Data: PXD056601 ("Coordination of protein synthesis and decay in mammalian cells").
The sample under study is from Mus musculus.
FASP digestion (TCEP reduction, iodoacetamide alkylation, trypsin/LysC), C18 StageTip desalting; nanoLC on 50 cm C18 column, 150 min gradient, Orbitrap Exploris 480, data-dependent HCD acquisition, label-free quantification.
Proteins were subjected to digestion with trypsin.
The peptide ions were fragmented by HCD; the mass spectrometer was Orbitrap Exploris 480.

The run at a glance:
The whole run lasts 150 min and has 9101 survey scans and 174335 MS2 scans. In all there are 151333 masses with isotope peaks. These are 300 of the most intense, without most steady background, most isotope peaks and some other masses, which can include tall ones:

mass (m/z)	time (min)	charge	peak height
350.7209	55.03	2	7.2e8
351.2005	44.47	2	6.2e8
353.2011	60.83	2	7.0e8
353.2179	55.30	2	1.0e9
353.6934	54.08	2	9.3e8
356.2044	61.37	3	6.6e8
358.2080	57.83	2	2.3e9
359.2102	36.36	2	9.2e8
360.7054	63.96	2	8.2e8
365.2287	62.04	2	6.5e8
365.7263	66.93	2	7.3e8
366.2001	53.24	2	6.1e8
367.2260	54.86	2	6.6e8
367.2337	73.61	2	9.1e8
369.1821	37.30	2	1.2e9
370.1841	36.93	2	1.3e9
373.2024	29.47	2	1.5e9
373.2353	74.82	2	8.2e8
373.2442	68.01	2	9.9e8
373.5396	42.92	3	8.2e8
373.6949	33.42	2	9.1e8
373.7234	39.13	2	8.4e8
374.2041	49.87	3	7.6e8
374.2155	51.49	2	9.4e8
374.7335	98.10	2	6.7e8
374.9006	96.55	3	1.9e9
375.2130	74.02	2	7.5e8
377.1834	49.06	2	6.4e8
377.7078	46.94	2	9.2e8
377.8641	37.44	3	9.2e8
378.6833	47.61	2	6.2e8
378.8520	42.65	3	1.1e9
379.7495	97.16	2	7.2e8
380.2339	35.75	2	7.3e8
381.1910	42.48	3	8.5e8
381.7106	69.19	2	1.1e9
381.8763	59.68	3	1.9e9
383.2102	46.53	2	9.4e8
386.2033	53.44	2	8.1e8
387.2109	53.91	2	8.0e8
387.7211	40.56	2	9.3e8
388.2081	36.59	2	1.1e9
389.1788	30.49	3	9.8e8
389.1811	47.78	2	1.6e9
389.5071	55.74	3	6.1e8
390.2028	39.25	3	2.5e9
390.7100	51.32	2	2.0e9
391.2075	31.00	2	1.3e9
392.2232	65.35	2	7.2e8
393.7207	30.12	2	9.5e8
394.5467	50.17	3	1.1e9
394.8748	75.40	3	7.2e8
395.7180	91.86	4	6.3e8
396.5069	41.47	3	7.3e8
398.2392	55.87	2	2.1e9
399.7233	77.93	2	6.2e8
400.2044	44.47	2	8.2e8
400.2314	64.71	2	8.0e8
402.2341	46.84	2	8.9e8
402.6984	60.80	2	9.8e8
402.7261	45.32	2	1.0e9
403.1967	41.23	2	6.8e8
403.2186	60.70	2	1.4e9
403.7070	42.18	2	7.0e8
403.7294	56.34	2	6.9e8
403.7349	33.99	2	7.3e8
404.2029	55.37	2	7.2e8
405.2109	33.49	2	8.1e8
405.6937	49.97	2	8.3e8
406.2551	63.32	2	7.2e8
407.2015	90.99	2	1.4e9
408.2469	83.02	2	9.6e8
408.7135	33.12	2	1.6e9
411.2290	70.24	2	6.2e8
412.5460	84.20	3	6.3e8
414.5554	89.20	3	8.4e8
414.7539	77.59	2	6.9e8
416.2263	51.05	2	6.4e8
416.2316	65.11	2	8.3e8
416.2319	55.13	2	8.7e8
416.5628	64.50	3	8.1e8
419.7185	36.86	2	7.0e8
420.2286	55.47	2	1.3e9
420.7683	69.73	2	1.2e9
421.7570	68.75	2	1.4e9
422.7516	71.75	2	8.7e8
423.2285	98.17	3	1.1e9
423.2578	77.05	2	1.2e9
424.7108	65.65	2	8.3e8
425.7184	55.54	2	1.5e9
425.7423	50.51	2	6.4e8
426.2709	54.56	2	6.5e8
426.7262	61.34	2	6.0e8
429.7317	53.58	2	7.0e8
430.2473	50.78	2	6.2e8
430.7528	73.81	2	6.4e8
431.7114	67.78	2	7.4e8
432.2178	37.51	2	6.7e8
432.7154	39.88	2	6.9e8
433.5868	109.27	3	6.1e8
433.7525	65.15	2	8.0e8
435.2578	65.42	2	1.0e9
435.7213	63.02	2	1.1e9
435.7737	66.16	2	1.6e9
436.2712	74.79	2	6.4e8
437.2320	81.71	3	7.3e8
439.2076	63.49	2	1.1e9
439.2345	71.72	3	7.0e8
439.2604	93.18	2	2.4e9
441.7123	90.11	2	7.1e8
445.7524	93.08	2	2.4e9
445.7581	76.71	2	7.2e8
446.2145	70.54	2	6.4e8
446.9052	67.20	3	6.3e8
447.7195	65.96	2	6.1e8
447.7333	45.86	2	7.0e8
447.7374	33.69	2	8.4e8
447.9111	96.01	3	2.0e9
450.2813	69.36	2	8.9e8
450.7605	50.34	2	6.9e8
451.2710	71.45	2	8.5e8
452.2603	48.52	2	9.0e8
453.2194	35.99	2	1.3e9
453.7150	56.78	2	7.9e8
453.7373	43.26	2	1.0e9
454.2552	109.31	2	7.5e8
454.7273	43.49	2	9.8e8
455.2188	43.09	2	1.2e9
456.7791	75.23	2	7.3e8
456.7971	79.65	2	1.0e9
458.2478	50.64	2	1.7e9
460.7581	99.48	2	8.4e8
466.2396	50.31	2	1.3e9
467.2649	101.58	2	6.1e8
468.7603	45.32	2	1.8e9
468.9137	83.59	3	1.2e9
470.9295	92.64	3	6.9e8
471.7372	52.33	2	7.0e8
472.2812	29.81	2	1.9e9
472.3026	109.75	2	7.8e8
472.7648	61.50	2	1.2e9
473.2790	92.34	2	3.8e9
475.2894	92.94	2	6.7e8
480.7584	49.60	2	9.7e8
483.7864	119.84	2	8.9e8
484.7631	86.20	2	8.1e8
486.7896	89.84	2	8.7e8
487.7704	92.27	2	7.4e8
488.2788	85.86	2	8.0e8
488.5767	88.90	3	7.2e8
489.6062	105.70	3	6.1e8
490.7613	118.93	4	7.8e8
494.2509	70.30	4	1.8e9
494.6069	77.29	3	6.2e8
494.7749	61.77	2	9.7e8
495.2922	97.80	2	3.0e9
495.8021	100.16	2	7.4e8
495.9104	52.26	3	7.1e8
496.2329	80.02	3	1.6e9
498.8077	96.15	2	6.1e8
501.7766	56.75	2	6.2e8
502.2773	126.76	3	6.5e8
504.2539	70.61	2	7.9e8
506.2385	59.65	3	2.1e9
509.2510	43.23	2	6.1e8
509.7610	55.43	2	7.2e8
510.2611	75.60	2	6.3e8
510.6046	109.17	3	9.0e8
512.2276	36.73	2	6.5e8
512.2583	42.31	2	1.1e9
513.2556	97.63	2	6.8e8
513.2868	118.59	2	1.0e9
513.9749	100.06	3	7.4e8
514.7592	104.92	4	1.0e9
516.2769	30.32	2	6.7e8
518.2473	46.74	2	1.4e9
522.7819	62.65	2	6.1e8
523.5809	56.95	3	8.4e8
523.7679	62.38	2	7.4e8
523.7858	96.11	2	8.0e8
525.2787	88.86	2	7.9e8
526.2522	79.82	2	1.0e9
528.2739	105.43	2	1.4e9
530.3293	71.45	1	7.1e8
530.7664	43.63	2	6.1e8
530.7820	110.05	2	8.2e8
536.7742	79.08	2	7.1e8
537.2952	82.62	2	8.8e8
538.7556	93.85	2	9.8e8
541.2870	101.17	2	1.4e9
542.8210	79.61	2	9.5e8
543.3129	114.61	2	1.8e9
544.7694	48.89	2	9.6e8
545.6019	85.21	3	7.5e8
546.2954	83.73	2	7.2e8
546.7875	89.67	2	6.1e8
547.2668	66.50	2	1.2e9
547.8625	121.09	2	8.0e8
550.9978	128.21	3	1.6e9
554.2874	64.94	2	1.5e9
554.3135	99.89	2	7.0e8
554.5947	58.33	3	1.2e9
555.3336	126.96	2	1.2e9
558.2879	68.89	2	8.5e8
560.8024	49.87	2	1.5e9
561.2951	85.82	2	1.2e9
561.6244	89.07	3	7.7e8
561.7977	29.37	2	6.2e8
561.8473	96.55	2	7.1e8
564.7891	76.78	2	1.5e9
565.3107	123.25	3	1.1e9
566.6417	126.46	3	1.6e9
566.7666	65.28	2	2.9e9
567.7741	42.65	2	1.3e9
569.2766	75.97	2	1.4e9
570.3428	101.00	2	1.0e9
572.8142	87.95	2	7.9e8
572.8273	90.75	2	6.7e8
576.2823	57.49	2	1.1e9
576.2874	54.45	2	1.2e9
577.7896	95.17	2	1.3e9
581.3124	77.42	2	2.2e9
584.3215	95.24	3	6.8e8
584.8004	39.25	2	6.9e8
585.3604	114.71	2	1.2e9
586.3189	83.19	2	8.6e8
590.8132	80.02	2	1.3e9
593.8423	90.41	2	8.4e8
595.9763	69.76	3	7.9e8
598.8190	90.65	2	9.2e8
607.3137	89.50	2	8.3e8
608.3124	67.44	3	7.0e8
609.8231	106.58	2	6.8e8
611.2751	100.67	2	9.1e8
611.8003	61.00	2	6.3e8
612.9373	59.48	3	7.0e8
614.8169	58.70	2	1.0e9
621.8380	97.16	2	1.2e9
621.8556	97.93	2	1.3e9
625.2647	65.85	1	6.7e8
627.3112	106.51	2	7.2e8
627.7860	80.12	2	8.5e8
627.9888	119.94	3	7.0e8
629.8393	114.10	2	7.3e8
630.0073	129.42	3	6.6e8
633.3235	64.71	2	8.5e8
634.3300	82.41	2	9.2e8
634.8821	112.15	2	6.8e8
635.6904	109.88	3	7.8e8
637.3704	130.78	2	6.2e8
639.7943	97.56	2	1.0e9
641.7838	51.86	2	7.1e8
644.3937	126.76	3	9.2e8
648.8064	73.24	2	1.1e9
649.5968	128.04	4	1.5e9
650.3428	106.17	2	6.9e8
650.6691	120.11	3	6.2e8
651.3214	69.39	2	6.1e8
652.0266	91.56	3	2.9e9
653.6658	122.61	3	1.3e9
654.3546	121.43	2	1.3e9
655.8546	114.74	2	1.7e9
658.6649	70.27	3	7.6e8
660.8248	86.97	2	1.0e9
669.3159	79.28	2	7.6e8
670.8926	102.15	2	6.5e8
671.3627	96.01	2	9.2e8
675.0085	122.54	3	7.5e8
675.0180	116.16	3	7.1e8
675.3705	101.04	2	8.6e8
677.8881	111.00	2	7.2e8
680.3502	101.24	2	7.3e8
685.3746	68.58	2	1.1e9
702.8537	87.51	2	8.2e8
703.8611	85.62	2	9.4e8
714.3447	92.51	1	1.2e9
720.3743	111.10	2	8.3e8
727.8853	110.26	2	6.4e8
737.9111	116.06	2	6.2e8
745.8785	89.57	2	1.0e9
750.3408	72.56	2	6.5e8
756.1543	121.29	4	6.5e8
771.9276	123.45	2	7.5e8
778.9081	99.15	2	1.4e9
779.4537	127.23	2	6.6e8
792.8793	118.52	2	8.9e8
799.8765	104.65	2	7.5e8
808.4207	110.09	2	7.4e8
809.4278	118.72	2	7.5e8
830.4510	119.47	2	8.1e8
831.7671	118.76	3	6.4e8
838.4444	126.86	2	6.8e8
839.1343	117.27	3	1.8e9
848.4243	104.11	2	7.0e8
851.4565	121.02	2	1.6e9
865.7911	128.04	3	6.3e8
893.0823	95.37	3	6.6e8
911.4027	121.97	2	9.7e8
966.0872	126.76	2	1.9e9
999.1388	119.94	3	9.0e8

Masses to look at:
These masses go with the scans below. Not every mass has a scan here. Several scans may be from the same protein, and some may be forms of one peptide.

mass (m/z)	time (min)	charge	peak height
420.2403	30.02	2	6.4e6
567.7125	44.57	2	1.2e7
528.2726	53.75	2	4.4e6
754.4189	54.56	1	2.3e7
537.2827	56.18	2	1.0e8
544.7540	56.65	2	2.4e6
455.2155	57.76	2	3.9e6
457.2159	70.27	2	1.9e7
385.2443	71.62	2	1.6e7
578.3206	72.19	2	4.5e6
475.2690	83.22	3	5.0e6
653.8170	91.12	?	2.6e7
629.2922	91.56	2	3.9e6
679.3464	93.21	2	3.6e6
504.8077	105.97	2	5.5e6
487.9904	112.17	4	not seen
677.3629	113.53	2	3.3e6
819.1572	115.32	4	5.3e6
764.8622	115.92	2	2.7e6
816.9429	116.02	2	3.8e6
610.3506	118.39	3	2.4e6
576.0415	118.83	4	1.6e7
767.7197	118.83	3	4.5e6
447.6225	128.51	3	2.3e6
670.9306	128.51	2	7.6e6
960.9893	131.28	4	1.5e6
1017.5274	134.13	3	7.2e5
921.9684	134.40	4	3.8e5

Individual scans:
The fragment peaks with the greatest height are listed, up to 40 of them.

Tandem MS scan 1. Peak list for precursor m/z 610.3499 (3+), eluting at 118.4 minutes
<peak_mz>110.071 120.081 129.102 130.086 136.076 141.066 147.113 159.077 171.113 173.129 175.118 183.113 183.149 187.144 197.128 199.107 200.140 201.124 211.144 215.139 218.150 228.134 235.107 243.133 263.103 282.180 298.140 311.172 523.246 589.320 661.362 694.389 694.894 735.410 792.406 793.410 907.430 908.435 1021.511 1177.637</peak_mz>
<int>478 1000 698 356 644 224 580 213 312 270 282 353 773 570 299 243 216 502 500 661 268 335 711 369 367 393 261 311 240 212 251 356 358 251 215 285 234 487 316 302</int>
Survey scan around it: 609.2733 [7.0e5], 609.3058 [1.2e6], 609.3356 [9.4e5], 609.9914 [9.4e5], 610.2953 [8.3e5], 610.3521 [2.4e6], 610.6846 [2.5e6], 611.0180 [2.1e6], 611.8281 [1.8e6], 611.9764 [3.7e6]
Fragment matches: 147.11: y1; 218.15: y2; 1177.64: y10; 589.32: y10^2; 694.39: y12^2; 228.13: b3; 129.10: y1-H2O; 130.09: y1-NH3; 201.12: y2-NH3; 311.17: b4-H2O; 200.14: a3; 282.18: internal PLA; 110.07: H immonium; 136.08: Y immonium; 694.89: y12^2 iso1
Proposed sequence: GAVTLPLAAYQHYILAK, 90%
From: Cytochrome c oxidase assembly protein COX18, mitochondrial (Cox18, Q8VC74)

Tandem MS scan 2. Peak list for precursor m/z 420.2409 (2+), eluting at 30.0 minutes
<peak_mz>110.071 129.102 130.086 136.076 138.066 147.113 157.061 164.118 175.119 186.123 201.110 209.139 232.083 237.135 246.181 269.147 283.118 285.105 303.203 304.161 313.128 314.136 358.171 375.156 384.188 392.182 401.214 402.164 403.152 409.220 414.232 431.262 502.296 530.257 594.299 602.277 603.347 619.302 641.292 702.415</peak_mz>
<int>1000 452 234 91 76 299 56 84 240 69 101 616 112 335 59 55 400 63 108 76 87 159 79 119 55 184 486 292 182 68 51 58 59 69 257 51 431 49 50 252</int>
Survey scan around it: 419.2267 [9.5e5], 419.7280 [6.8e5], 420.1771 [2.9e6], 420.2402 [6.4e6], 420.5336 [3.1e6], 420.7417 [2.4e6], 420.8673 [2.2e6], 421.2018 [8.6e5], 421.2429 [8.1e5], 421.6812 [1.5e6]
Fragment matches: 147.11: y1; 246.18: y2; 303.20: y3; 431.26: y4; 502.30: y5; 603.35: y6; 702.42: y7; 237.14: b2; 409.22: b4; 594.30: b6; 129.10: y1-H2O; 130.09: y1-NH3; 414.23: y4-NH3; 209.14: a2; 358.17: internal TAQG; 110.07: H immonium
Proposed sequence: HVTAQGVK, 99%
From: Conserved oligomeric Golgi complex subunit 6 (Cog6, Q8R3I3)

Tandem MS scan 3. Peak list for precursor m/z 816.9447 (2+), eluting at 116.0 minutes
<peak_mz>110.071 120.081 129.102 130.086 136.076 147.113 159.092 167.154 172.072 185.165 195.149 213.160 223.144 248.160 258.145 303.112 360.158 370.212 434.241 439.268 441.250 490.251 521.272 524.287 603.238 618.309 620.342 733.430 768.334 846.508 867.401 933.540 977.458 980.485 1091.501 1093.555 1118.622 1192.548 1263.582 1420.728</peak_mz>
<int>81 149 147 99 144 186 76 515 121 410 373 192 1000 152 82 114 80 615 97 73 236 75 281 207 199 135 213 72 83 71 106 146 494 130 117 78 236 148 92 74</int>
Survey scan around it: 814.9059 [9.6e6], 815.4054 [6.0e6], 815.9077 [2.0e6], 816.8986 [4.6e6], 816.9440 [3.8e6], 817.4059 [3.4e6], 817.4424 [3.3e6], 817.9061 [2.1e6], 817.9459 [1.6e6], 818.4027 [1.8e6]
Fragment matches: 147.11: y1; 248.16: y2; 434.24: y3; 521.27: y4; 620.34: y5; 733.43: y6; 846.51: y7; 933.54: y8; 1118.62: y10; 1420.73: y13; 213.16: b2; 129.10: y1-H2O; 130.09: y1-NH3; 195.15: b2-H2O; 185.17: a2; 303.11: internal NGM; 159.09: W immonium
Proposed sequence: LVNGMGQSLIVSWTK, 99%
From: Exportin-T (Xpot, Q9CRT8)

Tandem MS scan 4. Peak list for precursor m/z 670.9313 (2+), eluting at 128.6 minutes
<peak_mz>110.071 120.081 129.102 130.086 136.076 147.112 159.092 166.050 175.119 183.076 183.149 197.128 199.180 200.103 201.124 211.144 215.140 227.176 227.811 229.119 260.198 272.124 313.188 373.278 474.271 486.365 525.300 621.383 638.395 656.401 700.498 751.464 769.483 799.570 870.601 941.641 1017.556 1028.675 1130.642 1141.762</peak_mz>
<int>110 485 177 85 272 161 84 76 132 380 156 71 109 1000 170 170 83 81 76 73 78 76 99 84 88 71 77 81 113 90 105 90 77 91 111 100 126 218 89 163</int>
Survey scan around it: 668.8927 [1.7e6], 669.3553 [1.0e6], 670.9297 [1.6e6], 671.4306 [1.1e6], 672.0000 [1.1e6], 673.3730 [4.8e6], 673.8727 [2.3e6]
Fragment matches: 147.11: y1; 260.20: y2; 373.28: y3; 486.37: y4; 700.50: y6; 799.57: y7; 870.60: y8; 941.64: y9; 1028.68: y10; 1141.76: y11; 200.10: b2; 313.19: b3; 129.10: y1-H2O; 130.09: y1-NH3; 183.08: b2-NH3; 197.13: internal LT-H2O; 199.18: internal LL-CO; 201.12: internal LS; 215.14: internal LT; 227.18: internal LL
Proposed sequence: AQLSAAVLTLLIK, 99%
From: Lon protease homolog, mitochondrial (Lonp1, Q8CGK3)

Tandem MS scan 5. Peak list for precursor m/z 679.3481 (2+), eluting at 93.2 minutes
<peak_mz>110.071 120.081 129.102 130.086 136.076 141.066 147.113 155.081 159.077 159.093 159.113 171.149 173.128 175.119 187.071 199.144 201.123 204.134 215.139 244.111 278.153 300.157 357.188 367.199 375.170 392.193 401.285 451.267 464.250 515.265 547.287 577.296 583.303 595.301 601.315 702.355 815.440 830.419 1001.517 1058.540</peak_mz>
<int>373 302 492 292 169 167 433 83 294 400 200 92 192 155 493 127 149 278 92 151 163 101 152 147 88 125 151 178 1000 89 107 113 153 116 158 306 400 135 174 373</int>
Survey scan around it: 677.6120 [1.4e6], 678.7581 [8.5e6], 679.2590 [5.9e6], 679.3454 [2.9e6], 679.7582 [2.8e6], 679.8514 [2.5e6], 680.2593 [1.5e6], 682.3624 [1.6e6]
Fragment matches: 147.11: y1; 204.13: y2; 367.20: y3; 464.25: y4; 702.36: y6; 815.44: y7; 1001.52: y8; 1058.54: y9; 187.07: b2; 300.16: b3; 129.10: y1-H2O; 130.09: y1-NH3; 159.08: a2; 215.14: internal LT; 110.07: H immonium; 136.08: Y immonium; 159.09: W immonium
Proposed sequence: GELGWLTHPYGK, 99%
From: Ephrin type-A receptor 2 (Epha2, Q03145)

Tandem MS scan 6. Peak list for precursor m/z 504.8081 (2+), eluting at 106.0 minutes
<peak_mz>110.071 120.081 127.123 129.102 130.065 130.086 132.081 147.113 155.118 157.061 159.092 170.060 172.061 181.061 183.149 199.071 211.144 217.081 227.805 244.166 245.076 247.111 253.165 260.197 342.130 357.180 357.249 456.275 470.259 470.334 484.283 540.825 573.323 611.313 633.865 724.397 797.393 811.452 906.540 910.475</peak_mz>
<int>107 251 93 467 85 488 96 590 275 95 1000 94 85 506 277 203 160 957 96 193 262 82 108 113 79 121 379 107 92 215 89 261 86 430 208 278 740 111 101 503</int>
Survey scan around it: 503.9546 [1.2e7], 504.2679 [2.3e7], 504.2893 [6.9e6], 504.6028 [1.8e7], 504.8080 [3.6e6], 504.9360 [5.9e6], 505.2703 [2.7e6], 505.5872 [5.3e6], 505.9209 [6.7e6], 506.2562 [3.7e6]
Fragment matches: -
Proposed sequence: none found

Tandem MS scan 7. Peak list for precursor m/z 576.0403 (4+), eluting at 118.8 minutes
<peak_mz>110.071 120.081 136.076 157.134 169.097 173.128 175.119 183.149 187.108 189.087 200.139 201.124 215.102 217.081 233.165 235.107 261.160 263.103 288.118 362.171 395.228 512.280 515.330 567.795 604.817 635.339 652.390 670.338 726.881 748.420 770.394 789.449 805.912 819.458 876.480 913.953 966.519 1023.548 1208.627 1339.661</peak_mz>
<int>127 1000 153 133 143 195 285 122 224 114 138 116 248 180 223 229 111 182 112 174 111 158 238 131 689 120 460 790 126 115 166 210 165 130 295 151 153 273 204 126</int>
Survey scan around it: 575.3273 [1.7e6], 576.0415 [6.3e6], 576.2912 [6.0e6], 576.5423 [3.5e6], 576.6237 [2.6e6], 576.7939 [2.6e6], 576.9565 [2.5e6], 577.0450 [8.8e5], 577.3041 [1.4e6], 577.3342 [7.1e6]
Fragment matches: 175.12: y1; 515.33: y4; 652.39: y5; 789.45: y6; 395.23: y6^2; 876.48: y7; 1023.55: y8; 512.28: y8^2; 1208.63: y10; 604.82: y10^2; 1339.66: y11; 670.34: y11^2; 726.88: y12^2; 770.39: y13^2; 805.91: y14^2; 913.95: y16^2; 215.10: b2; 362.17: b3; 567.80: y9-NH3^2; 187.11: a2; 173.13: internal LS-CO; 189.09: internal SE-CO; 201.12: internal LS; 217.08: internal SE; 233.17: internal FL-CO; 235.11: internal FS; 261.16: internal FL; 263.10: internal DF; 288.12: internal SEA; 110.07: H immonium; 120.08: F immonium
Proposed sequence: VDFLSEASIMGQFSHHNIIR, 99%
From: Ephrin type-A receptor 2 (Epha2, Q03145)

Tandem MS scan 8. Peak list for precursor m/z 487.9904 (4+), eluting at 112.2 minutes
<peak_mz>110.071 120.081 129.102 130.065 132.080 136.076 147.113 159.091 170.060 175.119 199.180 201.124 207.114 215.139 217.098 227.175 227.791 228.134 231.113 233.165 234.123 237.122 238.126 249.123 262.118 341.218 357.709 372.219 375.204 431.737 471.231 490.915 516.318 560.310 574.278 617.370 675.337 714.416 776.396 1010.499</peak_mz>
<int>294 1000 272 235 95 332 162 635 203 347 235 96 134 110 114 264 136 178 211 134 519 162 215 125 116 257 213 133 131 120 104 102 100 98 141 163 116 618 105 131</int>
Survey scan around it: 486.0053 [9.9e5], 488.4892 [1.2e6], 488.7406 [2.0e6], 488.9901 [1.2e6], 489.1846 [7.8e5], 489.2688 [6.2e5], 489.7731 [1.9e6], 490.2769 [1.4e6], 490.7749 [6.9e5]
Fragment matches: 175.12: y1; 516.32: y4; 617.37: y5; 574.28: y10^2
Proposed sequence: KDENSINGMPNMTVELR picked at isotope +1, 60%
From: Glycogen debranching enzyme (Agl, F8VPN4), if the peptide is right

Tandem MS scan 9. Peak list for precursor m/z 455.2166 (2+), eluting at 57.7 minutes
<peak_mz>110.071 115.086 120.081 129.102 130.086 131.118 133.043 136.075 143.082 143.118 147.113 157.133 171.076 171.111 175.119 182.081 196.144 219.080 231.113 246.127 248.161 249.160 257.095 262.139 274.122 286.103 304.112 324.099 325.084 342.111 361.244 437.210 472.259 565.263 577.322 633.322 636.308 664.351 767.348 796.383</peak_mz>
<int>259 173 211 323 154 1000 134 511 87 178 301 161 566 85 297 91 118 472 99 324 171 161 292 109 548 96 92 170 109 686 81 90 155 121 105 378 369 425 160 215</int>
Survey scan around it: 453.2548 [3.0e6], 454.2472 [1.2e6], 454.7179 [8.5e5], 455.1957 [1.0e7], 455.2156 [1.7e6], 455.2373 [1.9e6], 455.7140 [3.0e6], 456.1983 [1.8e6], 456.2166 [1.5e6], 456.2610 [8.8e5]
Fragment matches: 175.12: y1; 437.21: y3; 636.31: y5; 767.35: y6; 143.08: b2; 274.12: b3; 115.09: a2; 246.13: a3; 120.08: F immonium
Proposed sequence: AAMAQFDR, 99%
From: Conserved oligomeric Golgi complex subunit 6 (Cog6, Q8R3I3)

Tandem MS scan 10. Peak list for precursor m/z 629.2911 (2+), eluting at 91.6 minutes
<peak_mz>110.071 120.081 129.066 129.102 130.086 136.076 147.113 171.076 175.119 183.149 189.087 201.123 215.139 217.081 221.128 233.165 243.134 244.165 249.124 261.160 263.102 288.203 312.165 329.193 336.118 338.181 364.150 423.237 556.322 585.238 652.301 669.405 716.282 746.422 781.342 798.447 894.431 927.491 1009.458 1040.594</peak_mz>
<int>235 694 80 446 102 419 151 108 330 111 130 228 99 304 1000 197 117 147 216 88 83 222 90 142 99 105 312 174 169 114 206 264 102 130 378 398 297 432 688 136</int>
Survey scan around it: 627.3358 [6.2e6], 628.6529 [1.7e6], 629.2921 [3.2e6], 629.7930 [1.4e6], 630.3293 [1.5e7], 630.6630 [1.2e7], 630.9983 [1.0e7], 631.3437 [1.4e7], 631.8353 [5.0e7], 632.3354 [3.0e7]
Fragment matches: 175.12: y1; 423.24: y3; 652.30: y5; 781.34: y6; 894.43: y7; 1009.46: y8; 249.12: b2; 364.15: b3; 221.13: a2; 215.14: internal IE-CO; 243.13: internal IE; 263.10: internal FD; 120.08: F immonium
Proposed sequence: TFDIENDTFR, 99%
From: ER lumen protein-retaining receptor 3 (Kdelr3, Q8R1L4)
Likely co-fragmented peptide: TDLEELNLGPR [z=2] - 217.08: b2; 329.19: y3; 556.32: y5; 669.41: y6; 798.45: y7; 927.49: y8

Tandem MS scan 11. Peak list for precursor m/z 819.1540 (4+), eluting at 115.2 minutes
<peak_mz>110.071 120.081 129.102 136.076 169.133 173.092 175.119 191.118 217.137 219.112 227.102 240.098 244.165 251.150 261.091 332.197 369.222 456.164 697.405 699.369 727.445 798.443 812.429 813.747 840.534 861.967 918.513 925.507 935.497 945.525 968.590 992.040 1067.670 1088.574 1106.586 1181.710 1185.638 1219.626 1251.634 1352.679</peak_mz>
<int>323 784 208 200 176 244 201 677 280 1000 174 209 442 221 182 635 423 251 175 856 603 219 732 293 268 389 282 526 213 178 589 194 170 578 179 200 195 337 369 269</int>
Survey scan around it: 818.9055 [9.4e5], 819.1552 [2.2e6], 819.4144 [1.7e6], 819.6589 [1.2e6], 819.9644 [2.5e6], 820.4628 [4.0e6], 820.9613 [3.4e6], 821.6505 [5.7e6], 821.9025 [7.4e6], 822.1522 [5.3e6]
Fragment matches: 244.17: y2; 699.37: y7; 798.44: y8; 935.50: y9; 1185.64: y11; 812.43: y15^2; 861.97: y16^2; 918.51: y17^2; 992.04: y18^2; 1106.59: y20^2; 1219.63: y22^2; 219.11: b2; 332.20: b3; 129.10: y1-H2O; 191.12: a2; 173.09: internal AT; 227.10: internal PE; 251.15: internal HI; 261.09: internal ME; 110.07: H immonium; 120.08: F immonium
Proposed sequence: AFLMEQDPENDFLVTSHIHLHVPEGATPK picked at isotope +1, 60%; or AFLMEQ(deam)DPENDFLVTSHIHLHVPEGATPK, 25%
From: Lon protease homolog, mitochondrial (Lonp1, Q8CGK3)

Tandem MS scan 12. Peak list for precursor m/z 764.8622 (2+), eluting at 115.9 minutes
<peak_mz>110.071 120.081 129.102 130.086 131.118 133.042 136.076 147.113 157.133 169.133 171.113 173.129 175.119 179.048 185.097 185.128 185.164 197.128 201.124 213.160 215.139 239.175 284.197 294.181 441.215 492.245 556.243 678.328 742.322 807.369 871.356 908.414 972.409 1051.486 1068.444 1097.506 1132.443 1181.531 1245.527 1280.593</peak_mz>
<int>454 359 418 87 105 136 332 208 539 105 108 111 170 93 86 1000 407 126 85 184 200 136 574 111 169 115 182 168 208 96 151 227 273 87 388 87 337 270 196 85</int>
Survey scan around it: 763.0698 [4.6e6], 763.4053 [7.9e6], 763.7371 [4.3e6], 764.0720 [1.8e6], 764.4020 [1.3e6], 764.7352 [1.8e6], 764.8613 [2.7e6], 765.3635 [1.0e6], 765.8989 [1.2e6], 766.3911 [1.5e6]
Fragment matches: 147.11: y1; 294.18: y2; 441.22: y3; 556.24: y4; 742.32: y5; 972.41: y7; 1132.44: y8; 1245.53: y9; 185.13: b2; 284.20: b3; 129.10: y1-H2O; 130.09: y1-NH3; 492.25: y4-CH4SO; 678.33: y5-CH4SO; 807.37: y6-CH4SO; 908.41: y7-CH4SO; 1068.44: y8-CH4SO; 1181.53: y9-CH4SO; 1280.59: y10-CH4SO; 157.13: a2; 185.16: internal LV-CO; 213.16: internal LV; 120.08: F immonium; 133.04: C(cam) immonium
Proposed sequence: ALVIC(cam)TEWDM(ox)FK, 99%
From: UDP-glucose 6-dehydrogenase (Ugdh, O70475)

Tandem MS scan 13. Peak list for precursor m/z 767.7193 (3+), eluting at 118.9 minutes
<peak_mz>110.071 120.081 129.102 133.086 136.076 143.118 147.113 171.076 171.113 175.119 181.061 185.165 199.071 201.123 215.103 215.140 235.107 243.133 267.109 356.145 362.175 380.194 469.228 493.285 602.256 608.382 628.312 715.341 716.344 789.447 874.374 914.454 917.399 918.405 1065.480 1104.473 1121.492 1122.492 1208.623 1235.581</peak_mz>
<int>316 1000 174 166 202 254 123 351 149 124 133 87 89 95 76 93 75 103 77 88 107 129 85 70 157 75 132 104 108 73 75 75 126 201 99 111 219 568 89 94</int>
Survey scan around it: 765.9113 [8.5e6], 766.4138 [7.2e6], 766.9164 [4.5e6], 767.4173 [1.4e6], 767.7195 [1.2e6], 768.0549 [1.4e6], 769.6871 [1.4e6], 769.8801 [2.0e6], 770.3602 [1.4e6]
Same neutral mass as scan 7, at another charge and at about the same time. Shared peaks include that scan's b2, b3, y1, y6 and y10.
Fragment matches: 175.12: y1; 789.45: y6; 1208.62: y10; 215.10: b2; 362.18: b3; 110.07: H immonium; 120.08: F immonium
Proposed sequence: VDFLSEASIMGQFSHHNIIR, 90%
From: Ephrin type-A receptor 2 (Epha2, Q03145)

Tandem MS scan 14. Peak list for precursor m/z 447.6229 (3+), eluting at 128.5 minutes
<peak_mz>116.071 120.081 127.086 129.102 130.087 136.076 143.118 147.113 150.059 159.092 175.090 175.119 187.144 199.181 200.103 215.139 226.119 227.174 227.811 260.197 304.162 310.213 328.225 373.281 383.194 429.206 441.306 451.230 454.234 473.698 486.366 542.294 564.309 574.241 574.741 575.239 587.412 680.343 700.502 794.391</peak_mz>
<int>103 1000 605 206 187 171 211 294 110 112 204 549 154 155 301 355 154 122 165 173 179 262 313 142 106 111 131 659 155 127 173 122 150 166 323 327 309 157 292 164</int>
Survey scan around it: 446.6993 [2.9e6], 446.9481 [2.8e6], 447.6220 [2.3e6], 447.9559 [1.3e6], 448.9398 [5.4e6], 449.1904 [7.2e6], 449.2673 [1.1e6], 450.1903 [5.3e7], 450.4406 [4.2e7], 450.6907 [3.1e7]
Same neutral mass as scan 4, at another charge and at about the same time. Shared peaks include that scan's b2, y1, y2, y3, y4 and y6.
Fragment matches: 147.11: y1; 260.20: y2; 373.28: y3; 187.14: y3^2; 486.37: y4; 587.41: y5; 700.50: y6; 200.10: b2; 542.29: b6; 129.10: y1-H2O; 130.09: y1-NH3; 383.19: b4-NH3; 454.23: b5-NH3; 310.21: internal LTL-H2O; 328.23: internal LTL; 441.31: internal LTLL
Proposed sequence: AQLSAAVLTLLIK, 99%
From: Lon protease homolog, mitochondrial (Lonp1, Q8CGK3)

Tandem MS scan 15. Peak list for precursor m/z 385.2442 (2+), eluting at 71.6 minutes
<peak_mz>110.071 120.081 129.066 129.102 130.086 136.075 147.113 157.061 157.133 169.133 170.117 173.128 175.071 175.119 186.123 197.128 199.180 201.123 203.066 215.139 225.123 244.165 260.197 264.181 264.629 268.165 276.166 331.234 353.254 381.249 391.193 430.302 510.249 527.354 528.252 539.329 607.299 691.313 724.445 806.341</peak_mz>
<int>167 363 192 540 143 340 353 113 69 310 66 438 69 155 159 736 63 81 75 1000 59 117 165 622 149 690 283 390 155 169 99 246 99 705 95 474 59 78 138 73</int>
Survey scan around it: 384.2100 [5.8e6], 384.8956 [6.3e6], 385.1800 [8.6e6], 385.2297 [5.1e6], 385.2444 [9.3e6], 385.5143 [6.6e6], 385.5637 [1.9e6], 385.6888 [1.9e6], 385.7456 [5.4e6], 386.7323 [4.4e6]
Fragment matches: 147.11: y1; 260.20: y2; 331.23: y3; 430.30: y4; 527.35: y5; 264.18: y5^2; 129.10: y1-H2O; 130.09: y1-NH3; 225.12: b2-H2O; 215.14: a2; 268.17: internal PVA; 381.25: internal IPVA
Proposed sequence: EIPVAIK, 98%
From: Ephrin type-A receptor 2 (Epha2, Q03145) (or a close relative)

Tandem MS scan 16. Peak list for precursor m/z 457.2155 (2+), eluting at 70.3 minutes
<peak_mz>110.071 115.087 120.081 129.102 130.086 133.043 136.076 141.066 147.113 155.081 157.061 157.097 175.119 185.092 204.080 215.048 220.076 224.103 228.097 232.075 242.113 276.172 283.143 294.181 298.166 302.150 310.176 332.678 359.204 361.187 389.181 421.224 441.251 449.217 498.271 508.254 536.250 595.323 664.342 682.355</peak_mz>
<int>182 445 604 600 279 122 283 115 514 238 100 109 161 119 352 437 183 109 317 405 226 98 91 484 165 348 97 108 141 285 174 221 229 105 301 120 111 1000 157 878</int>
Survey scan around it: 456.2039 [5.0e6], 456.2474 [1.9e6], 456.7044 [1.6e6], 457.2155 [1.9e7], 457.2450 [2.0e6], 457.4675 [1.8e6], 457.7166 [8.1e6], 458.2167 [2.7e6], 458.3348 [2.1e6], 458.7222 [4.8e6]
Fragment matches: 147.11: y1; 294.18: y2; 441.25: y3; 498.27: y4; 595.32: y5; 298.17: y5^2; 682.36: y6; 232.08: b2; 129.10: y1-H2O; 130.09: y1-NH3; 276.17: y2-H2O; 664.34: y6-H2O; 332.68: y6-H2O^2; 204.08: a2; 155.08: internal PG; 157.10: internal SP-CO; 185.09: internal SP; 224.10: internal SPG-H2O; 242.11: internal SPG; 302.15: internal PGF; 389.18: internal SPGF; 449.22: internal PGFF; 120.08: F immonium; 133.04: C(cam) immonium
Proposed sequence: AC(cam)SPGFFK, 99%
From: Ephrin type-A receptor 2 (Epha2, Q03145)

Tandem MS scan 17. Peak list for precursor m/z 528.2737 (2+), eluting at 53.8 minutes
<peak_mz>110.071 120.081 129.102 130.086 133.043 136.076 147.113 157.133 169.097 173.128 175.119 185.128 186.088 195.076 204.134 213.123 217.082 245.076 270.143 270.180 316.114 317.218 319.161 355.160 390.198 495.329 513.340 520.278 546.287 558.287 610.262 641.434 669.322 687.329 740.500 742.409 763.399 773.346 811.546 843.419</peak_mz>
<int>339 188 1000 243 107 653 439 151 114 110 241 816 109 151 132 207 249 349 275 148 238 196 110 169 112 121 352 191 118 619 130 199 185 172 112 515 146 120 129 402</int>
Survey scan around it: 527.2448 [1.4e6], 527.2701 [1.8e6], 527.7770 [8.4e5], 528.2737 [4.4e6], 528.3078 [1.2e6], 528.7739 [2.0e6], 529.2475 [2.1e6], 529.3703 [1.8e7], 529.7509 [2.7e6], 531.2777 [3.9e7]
Fragment matches: 175.12: y1; 546.29: y4; 742.41: y6; 186.09: b2
Proposed sequence: QGQPVEIER, 80%
From: Transcription factor COE2 (Ebf2, O08792) (or a close relative), if the peptide is right

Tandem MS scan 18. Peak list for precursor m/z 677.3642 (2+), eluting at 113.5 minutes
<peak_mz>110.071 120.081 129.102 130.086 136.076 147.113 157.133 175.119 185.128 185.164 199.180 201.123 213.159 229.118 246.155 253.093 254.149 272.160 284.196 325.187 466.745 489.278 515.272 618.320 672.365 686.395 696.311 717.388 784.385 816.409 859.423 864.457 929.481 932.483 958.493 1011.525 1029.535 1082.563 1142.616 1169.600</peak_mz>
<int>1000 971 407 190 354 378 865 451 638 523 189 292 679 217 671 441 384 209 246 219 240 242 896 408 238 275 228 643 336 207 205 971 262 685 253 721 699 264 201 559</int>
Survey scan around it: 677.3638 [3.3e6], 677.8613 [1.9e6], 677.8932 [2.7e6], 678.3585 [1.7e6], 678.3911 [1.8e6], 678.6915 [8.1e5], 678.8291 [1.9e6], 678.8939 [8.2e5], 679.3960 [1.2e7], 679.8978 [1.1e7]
Fragment matches: 175.12: y1; 489.28: y4; 618.32: y5; 717.39: y6; 864.46: y7; 1011.53: y8; 1082.56: y9; 1169.60: y10; 185.13: b2; 272.16: b3; 254.15: b3-H2O; 325.19: b4-H2O; 157.13: a2; 201.12: internal LS; 229.12: internal VE; 120.08: F immonium
Proposed sequence: ALSAFFVENSLR, 99%
From: Conserved oligomeric Golgi complex subunit 6 (Cog6, Q8R3I3)

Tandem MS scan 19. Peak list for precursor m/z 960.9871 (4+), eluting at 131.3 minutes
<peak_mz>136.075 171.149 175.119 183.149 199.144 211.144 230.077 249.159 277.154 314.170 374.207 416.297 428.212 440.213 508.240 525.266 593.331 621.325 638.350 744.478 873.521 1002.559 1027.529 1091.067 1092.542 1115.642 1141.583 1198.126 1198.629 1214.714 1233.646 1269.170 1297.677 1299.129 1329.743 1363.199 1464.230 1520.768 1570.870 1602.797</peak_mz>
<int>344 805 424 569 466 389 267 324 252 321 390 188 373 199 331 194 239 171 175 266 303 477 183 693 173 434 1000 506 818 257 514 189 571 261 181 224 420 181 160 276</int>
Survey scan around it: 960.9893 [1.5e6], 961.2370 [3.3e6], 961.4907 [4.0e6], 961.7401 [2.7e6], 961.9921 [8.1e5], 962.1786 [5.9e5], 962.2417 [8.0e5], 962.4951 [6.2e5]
Fragment matches: 175.12: y1; 416.30: y3; 744.48: y6; 873.52: y7; 1002.56: y8; 1115.64: y9; 1214.71: y10; 1329.74: y11; 1570.87: y13; 1091.07: y19^2; 1141.58: y20^2; 1198.13: y21^2; 1233.65: y22^2; 1269.17: y23^2; 1297.68: y24^2; 1363.20: y25^2; 1464.23: y27^2; 1520.77: y28^2; 199.14: b2; 314.17: b3; 428.21: b4; 525.27: b5; 638.35: b6; 508.24: b5-NH3; 621.33: b6-NH3; 171.15: a2; 183.15: internal PI-CO; 211.14: internal PI; 230.08: internal DN; 249.16: internal IY-CO; 277.15: internal IY; 374.21: internal PIY; 440.21: internal DNPI; 136.08: Y immonium; 1198.63: y21^2 iso1
Proposed sequence: VVDNPIYLSDMGAALTGAESHELQDVLEETNILKR, 99%
From: Lon protease homolog, mitochondrial (Lonp1, Q8CGK3)

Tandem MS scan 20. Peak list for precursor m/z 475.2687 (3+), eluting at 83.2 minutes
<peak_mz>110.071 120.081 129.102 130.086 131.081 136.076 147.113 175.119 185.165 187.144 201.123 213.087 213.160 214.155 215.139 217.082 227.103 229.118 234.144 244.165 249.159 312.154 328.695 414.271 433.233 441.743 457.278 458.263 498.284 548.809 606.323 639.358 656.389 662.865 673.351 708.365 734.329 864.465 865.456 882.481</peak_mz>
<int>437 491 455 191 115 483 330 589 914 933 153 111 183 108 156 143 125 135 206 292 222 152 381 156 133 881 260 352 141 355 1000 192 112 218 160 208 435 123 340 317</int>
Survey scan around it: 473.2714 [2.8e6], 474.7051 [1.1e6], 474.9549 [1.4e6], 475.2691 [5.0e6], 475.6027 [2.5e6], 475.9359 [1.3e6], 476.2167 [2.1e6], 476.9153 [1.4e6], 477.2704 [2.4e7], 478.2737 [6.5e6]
Fragment matches: 175.12: y1; 656.39: y5; 328.70: y5^2; 882.48: y7; 441.74: y7^2; 498.28: y8^2; 548.81: y9^2; 606.32: y10^2; 662.87: y11^2; 213.16: b2; 639.36: y5-NH3; 864.47: y7-H2O; 433.23: y7-NH3^2; 185.17: a2; 187.14: internal TI-CO; 201.12: internal ID-CO; 215.14: internal TI; 217.08: internal DT; 227.10: internal PE; 229.12: internal ID; 708.37: internal PEPLRD
Proposed sequence: VIDTIPEPLRDR, 99%
From: Lon protease homolog, mitochondrial (Lonp1, Q8CGK3)

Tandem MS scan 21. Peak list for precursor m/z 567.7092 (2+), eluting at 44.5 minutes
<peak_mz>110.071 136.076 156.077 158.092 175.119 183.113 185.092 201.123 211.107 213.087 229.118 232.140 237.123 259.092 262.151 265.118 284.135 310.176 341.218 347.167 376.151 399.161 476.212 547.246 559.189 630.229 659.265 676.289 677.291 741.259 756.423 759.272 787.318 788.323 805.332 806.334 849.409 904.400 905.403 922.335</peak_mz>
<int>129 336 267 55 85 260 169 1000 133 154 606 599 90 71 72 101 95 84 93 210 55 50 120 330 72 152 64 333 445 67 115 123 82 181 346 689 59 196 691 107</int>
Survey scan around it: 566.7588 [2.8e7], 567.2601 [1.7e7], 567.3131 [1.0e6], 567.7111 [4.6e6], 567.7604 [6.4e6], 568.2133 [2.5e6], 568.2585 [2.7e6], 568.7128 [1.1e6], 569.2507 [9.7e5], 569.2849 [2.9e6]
Fragment matches: 156.08: y1; 284.14: y3; 399.16: y4; 559.19: y5; 630.23: y6; 759.27: y7; 922.34: y8; 213.09: b2; 376.15: b3; 741.26: y7-H2O; 185.09: a2; 110.07: H immonium; 136.08: Y immonium
Proposed sequence: DPYEAC(cam)DGAH, 99%
From: UDP-glucose 6-dehydrogenase (Ugdh, O70475)

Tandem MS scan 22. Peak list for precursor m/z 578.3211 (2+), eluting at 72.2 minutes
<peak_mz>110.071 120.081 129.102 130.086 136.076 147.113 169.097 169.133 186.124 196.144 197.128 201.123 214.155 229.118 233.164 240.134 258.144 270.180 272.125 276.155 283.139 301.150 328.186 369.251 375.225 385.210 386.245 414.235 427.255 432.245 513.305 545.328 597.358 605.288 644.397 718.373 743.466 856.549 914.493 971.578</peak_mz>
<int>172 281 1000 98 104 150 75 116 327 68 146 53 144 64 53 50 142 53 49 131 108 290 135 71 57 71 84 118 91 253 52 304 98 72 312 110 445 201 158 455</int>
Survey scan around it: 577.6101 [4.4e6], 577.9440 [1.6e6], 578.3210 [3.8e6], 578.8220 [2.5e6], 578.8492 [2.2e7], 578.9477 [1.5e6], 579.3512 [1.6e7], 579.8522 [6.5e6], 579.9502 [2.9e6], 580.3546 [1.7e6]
Fragment matches: 147.11: y1; 605.29: y5; 718.37: y6; 914.49: y8; 129.10: y1-H2O; 130.09: y1-NH3; 258.14: y2-NH3; 214.16: a2
Proposed sequence: QLPVLSDQQK, 90%
From: Exportin-T (Xpot, Q9CRT8)
Likely co-fragmented peptide: GKDIVVLGVEK [z=2] - 186.12: b2; 276.16: y2; 301.15: b3; 375.23: y3; 414.24: b4; 432.25: y4; 513.31: b5; 545.33: y5; 644.40: y6; 743.47: y7; 856.55: y8; 971.58: y9

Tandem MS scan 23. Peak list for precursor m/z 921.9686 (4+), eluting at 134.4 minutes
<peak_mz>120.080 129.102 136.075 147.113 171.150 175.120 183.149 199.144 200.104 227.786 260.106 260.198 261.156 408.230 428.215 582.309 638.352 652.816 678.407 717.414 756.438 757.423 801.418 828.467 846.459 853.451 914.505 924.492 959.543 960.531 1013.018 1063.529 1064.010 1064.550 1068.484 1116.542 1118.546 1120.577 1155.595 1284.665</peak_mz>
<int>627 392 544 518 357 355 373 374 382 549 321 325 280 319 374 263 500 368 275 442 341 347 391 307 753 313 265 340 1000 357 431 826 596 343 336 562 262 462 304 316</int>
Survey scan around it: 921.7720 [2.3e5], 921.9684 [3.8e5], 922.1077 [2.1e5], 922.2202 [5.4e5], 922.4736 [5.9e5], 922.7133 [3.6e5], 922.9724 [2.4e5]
Against scan 19, this peptide measures about 156.07 Da lighter. Recurring here: scan 19's b2, b4 and b6. Shifted by that mass, divided by the ion's charge: scan 19's y19^2 to 1013.02 (y18^2 here), y20^2 to 1063.53 (y19^2 here), y22^2 to 1155.60 (y21^2 here).
Fragment matches: 147.11: y1; 260.20: y2; 717.41: y6; 846.46: y7; 959.54: y8; 1013.02: y18^2; 1063.53: y19^2; 1155.60: y21^2; 199.14: b2; 428.22: b4; 638.35: b6; 801.42: b7; 914.51: b8; 129.10: y1-H2O; 1284.67: y11-NH3; 171.15: a2; 200.10: internal GAA; 260.11: internal MGA; 136.08: Y immonium
Proposed sequence: VVDNPIYLSDMGAALTGAESHELQDVLEETNILK, 90%
From: Lon protease homolog, mitochondrial (Lonp1, Q8CGK3)

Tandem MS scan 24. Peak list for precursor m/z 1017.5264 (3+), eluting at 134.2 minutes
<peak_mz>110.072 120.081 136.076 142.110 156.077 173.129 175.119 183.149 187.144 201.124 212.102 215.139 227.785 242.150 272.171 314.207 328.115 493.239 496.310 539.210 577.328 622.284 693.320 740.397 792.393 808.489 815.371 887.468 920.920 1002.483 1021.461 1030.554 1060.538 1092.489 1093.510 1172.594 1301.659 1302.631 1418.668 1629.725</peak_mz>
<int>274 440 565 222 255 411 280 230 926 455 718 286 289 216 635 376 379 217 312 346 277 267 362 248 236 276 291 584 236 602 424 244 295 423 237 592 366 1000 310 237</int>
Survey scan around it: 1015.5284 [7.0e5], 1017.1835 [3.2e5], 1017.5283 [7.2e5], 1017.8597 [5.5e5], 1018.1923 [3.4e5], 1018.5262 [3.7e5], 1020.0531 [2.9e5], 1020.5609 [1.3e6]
Fragment matches: 493.24: y3; 622.28: y4; 693.32: y5; 792.39: y6; 1021.46: y8; 1092.49: y9; 1302.63: y11; 1629.73: y14; 815.37: y14^2; 920.92: y16^2; 201.12: b2; 314.21: b3; 496.31: b5-H2O; 808.49: b8-H2O; 173.13: a2; 328.12: internal PDD; 539.21: internal PNPDD
Proposed sequence: TVLLSIQALLSAPNPDDPLANDVAEQW(diox)K, 40%
From: Ubiquitin-conjugating enzyme E2 N (Ube2n, P61089), if the peptide is right

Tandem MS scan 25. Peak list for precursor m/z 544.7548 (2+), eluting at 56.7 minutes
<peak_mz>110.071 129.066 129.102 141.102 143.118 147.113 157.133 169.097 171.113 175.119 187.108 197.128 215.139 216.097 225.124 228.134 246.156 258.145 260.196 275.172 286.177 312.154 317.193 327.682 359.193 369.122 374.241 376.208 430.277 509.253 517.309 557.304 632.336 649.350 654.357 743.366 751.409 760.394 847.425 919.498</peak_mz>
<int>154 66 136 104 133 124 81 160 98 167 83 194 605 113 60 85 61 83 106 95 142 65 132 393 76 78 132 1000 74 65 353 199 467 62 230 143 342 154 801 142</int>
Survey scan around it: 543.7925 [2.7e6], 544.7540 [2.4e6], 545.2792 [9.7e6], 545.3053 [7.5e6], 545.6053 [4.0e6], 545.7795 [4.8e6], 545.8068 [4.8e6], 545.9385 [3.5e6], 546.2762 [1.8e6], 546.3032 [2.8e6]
Fragment matches: 147.11: y1; 260.20: y2; 649.35: y6; 369.12: b3; 129.10: y1-H2O; 632.34: y6-NH3
Proposed sequence: (pyro)-QPC(cam)ASQSSLK, 90%
From: Regulator of nonsense transcripts 1 (Upf1, Q9EPU0)

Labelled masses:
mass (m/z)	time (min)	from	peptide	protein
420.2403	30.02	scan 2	HVTAQGVK	Cog6
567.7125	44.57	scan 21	DPYEAC(cam)DGAH	Ugdh
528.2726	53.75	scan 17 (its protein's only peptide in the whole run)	QGQPVEIER (uncertain)	Ebf2 (or a close relative), if the peptide is right (rests on one peptide)
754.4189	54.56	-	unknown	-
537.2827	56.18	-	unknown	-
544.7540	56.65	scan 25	(pyro)-QPC(cam)ASQSSLK	Upf1
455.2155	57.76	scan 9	AAMAQFDR	Cog6
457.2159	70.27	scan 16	AC(cam)SPGFFK	Epha2
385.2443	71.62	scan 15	EIPVAIK	Epha2 (or a close relative)
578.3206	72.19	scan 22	QLPVLSDQQK	Xpot
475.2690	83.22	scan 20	VIDTIPEPLRDR	Lonp1
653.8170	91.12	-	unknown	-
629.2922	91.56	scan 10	TFDIENDTFR	Kdelr3
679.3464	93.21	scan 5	GELGWLTHPYGK	Epha2
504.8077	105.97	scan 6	unknown	-
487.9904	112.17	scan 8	KDENSINGMPNMTVELR picked at isotope +1 (uncertain)	Agl, if the peptide is right
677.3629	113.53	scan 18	ALSAFFVENSLR	Cog6
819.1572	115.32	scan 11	AFLMEQDPENDFLVTSHIHLHVPEGATPK picked at isotope +1 (modification uncertain)	Lonp1
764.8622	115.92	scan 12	ALVIC(cam)TEWDM(ox)FK	Ugdh
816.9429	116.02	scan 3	LVNGMGQSLIVSWTK	Xpot
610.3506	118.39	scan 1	GAVTLPLAAYQHYILAK	Cox18
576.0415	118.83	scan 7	VDFLSEASIMGQFSHHNIIR	Epha2
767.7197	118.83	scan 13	VDFLSEASIMGQFSHHNIIR	Epha2
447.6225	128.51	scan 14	AQLSAAVLTLLIK	Lonp1
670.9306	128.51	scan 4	AQLSAAVLTLLIK	Lonp1
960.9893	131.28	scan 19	VVDNPIYLSDMGAALTGAESHELQDVLEETNILKR	Lonp1
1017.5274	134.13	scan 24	TVLLSIQALLSAPNPDDPLANDVAEQW(diox)K (only a guess)	Ube2n, if the peptide is right
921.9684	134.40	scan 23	VVDNPIYLSDMGAALTGAESHELQDVLEETNILK	Lonp1

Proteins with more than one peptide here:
- Scans 2, 9 and 18: 3 peptides of Conserved oligomeric Golgi complex subunit 6 (Cog6, Q8R3I3). These scans cover residues 59-70, 332-339 and 580-587 of its 657 residues.
- Scans 3 and 22: 2 peptides of Exportin-T (Xpot, Q9CRT8). These scans cover residues 295-309 and 361-370 of its 963 residues.
- Scans 4, 11, 14, 19, 20 and 23: 5 peptides of Lon protease homolog, mitochondrial (Lonp1, Q8CGK3). These scans cover residues 313-347, 630-641, 678-690 and 812-840 of its 949 residues.
- Scans 5, 7, 13, 15 and 16: 4 peptides of Ephrin type-A receptor 2 (Epha2, Q03145). These scans cover residues 38-49, 276-283, 641-647 and 659-678 of its 977 residues. 1 of the peptides could also come from a close relative.
- Scans 12 and 21: 2 peptides of UDP-glucose 6-dehydrogenase (Ugdh, O70475). These scans cover residues 400-421 of its 493 residues.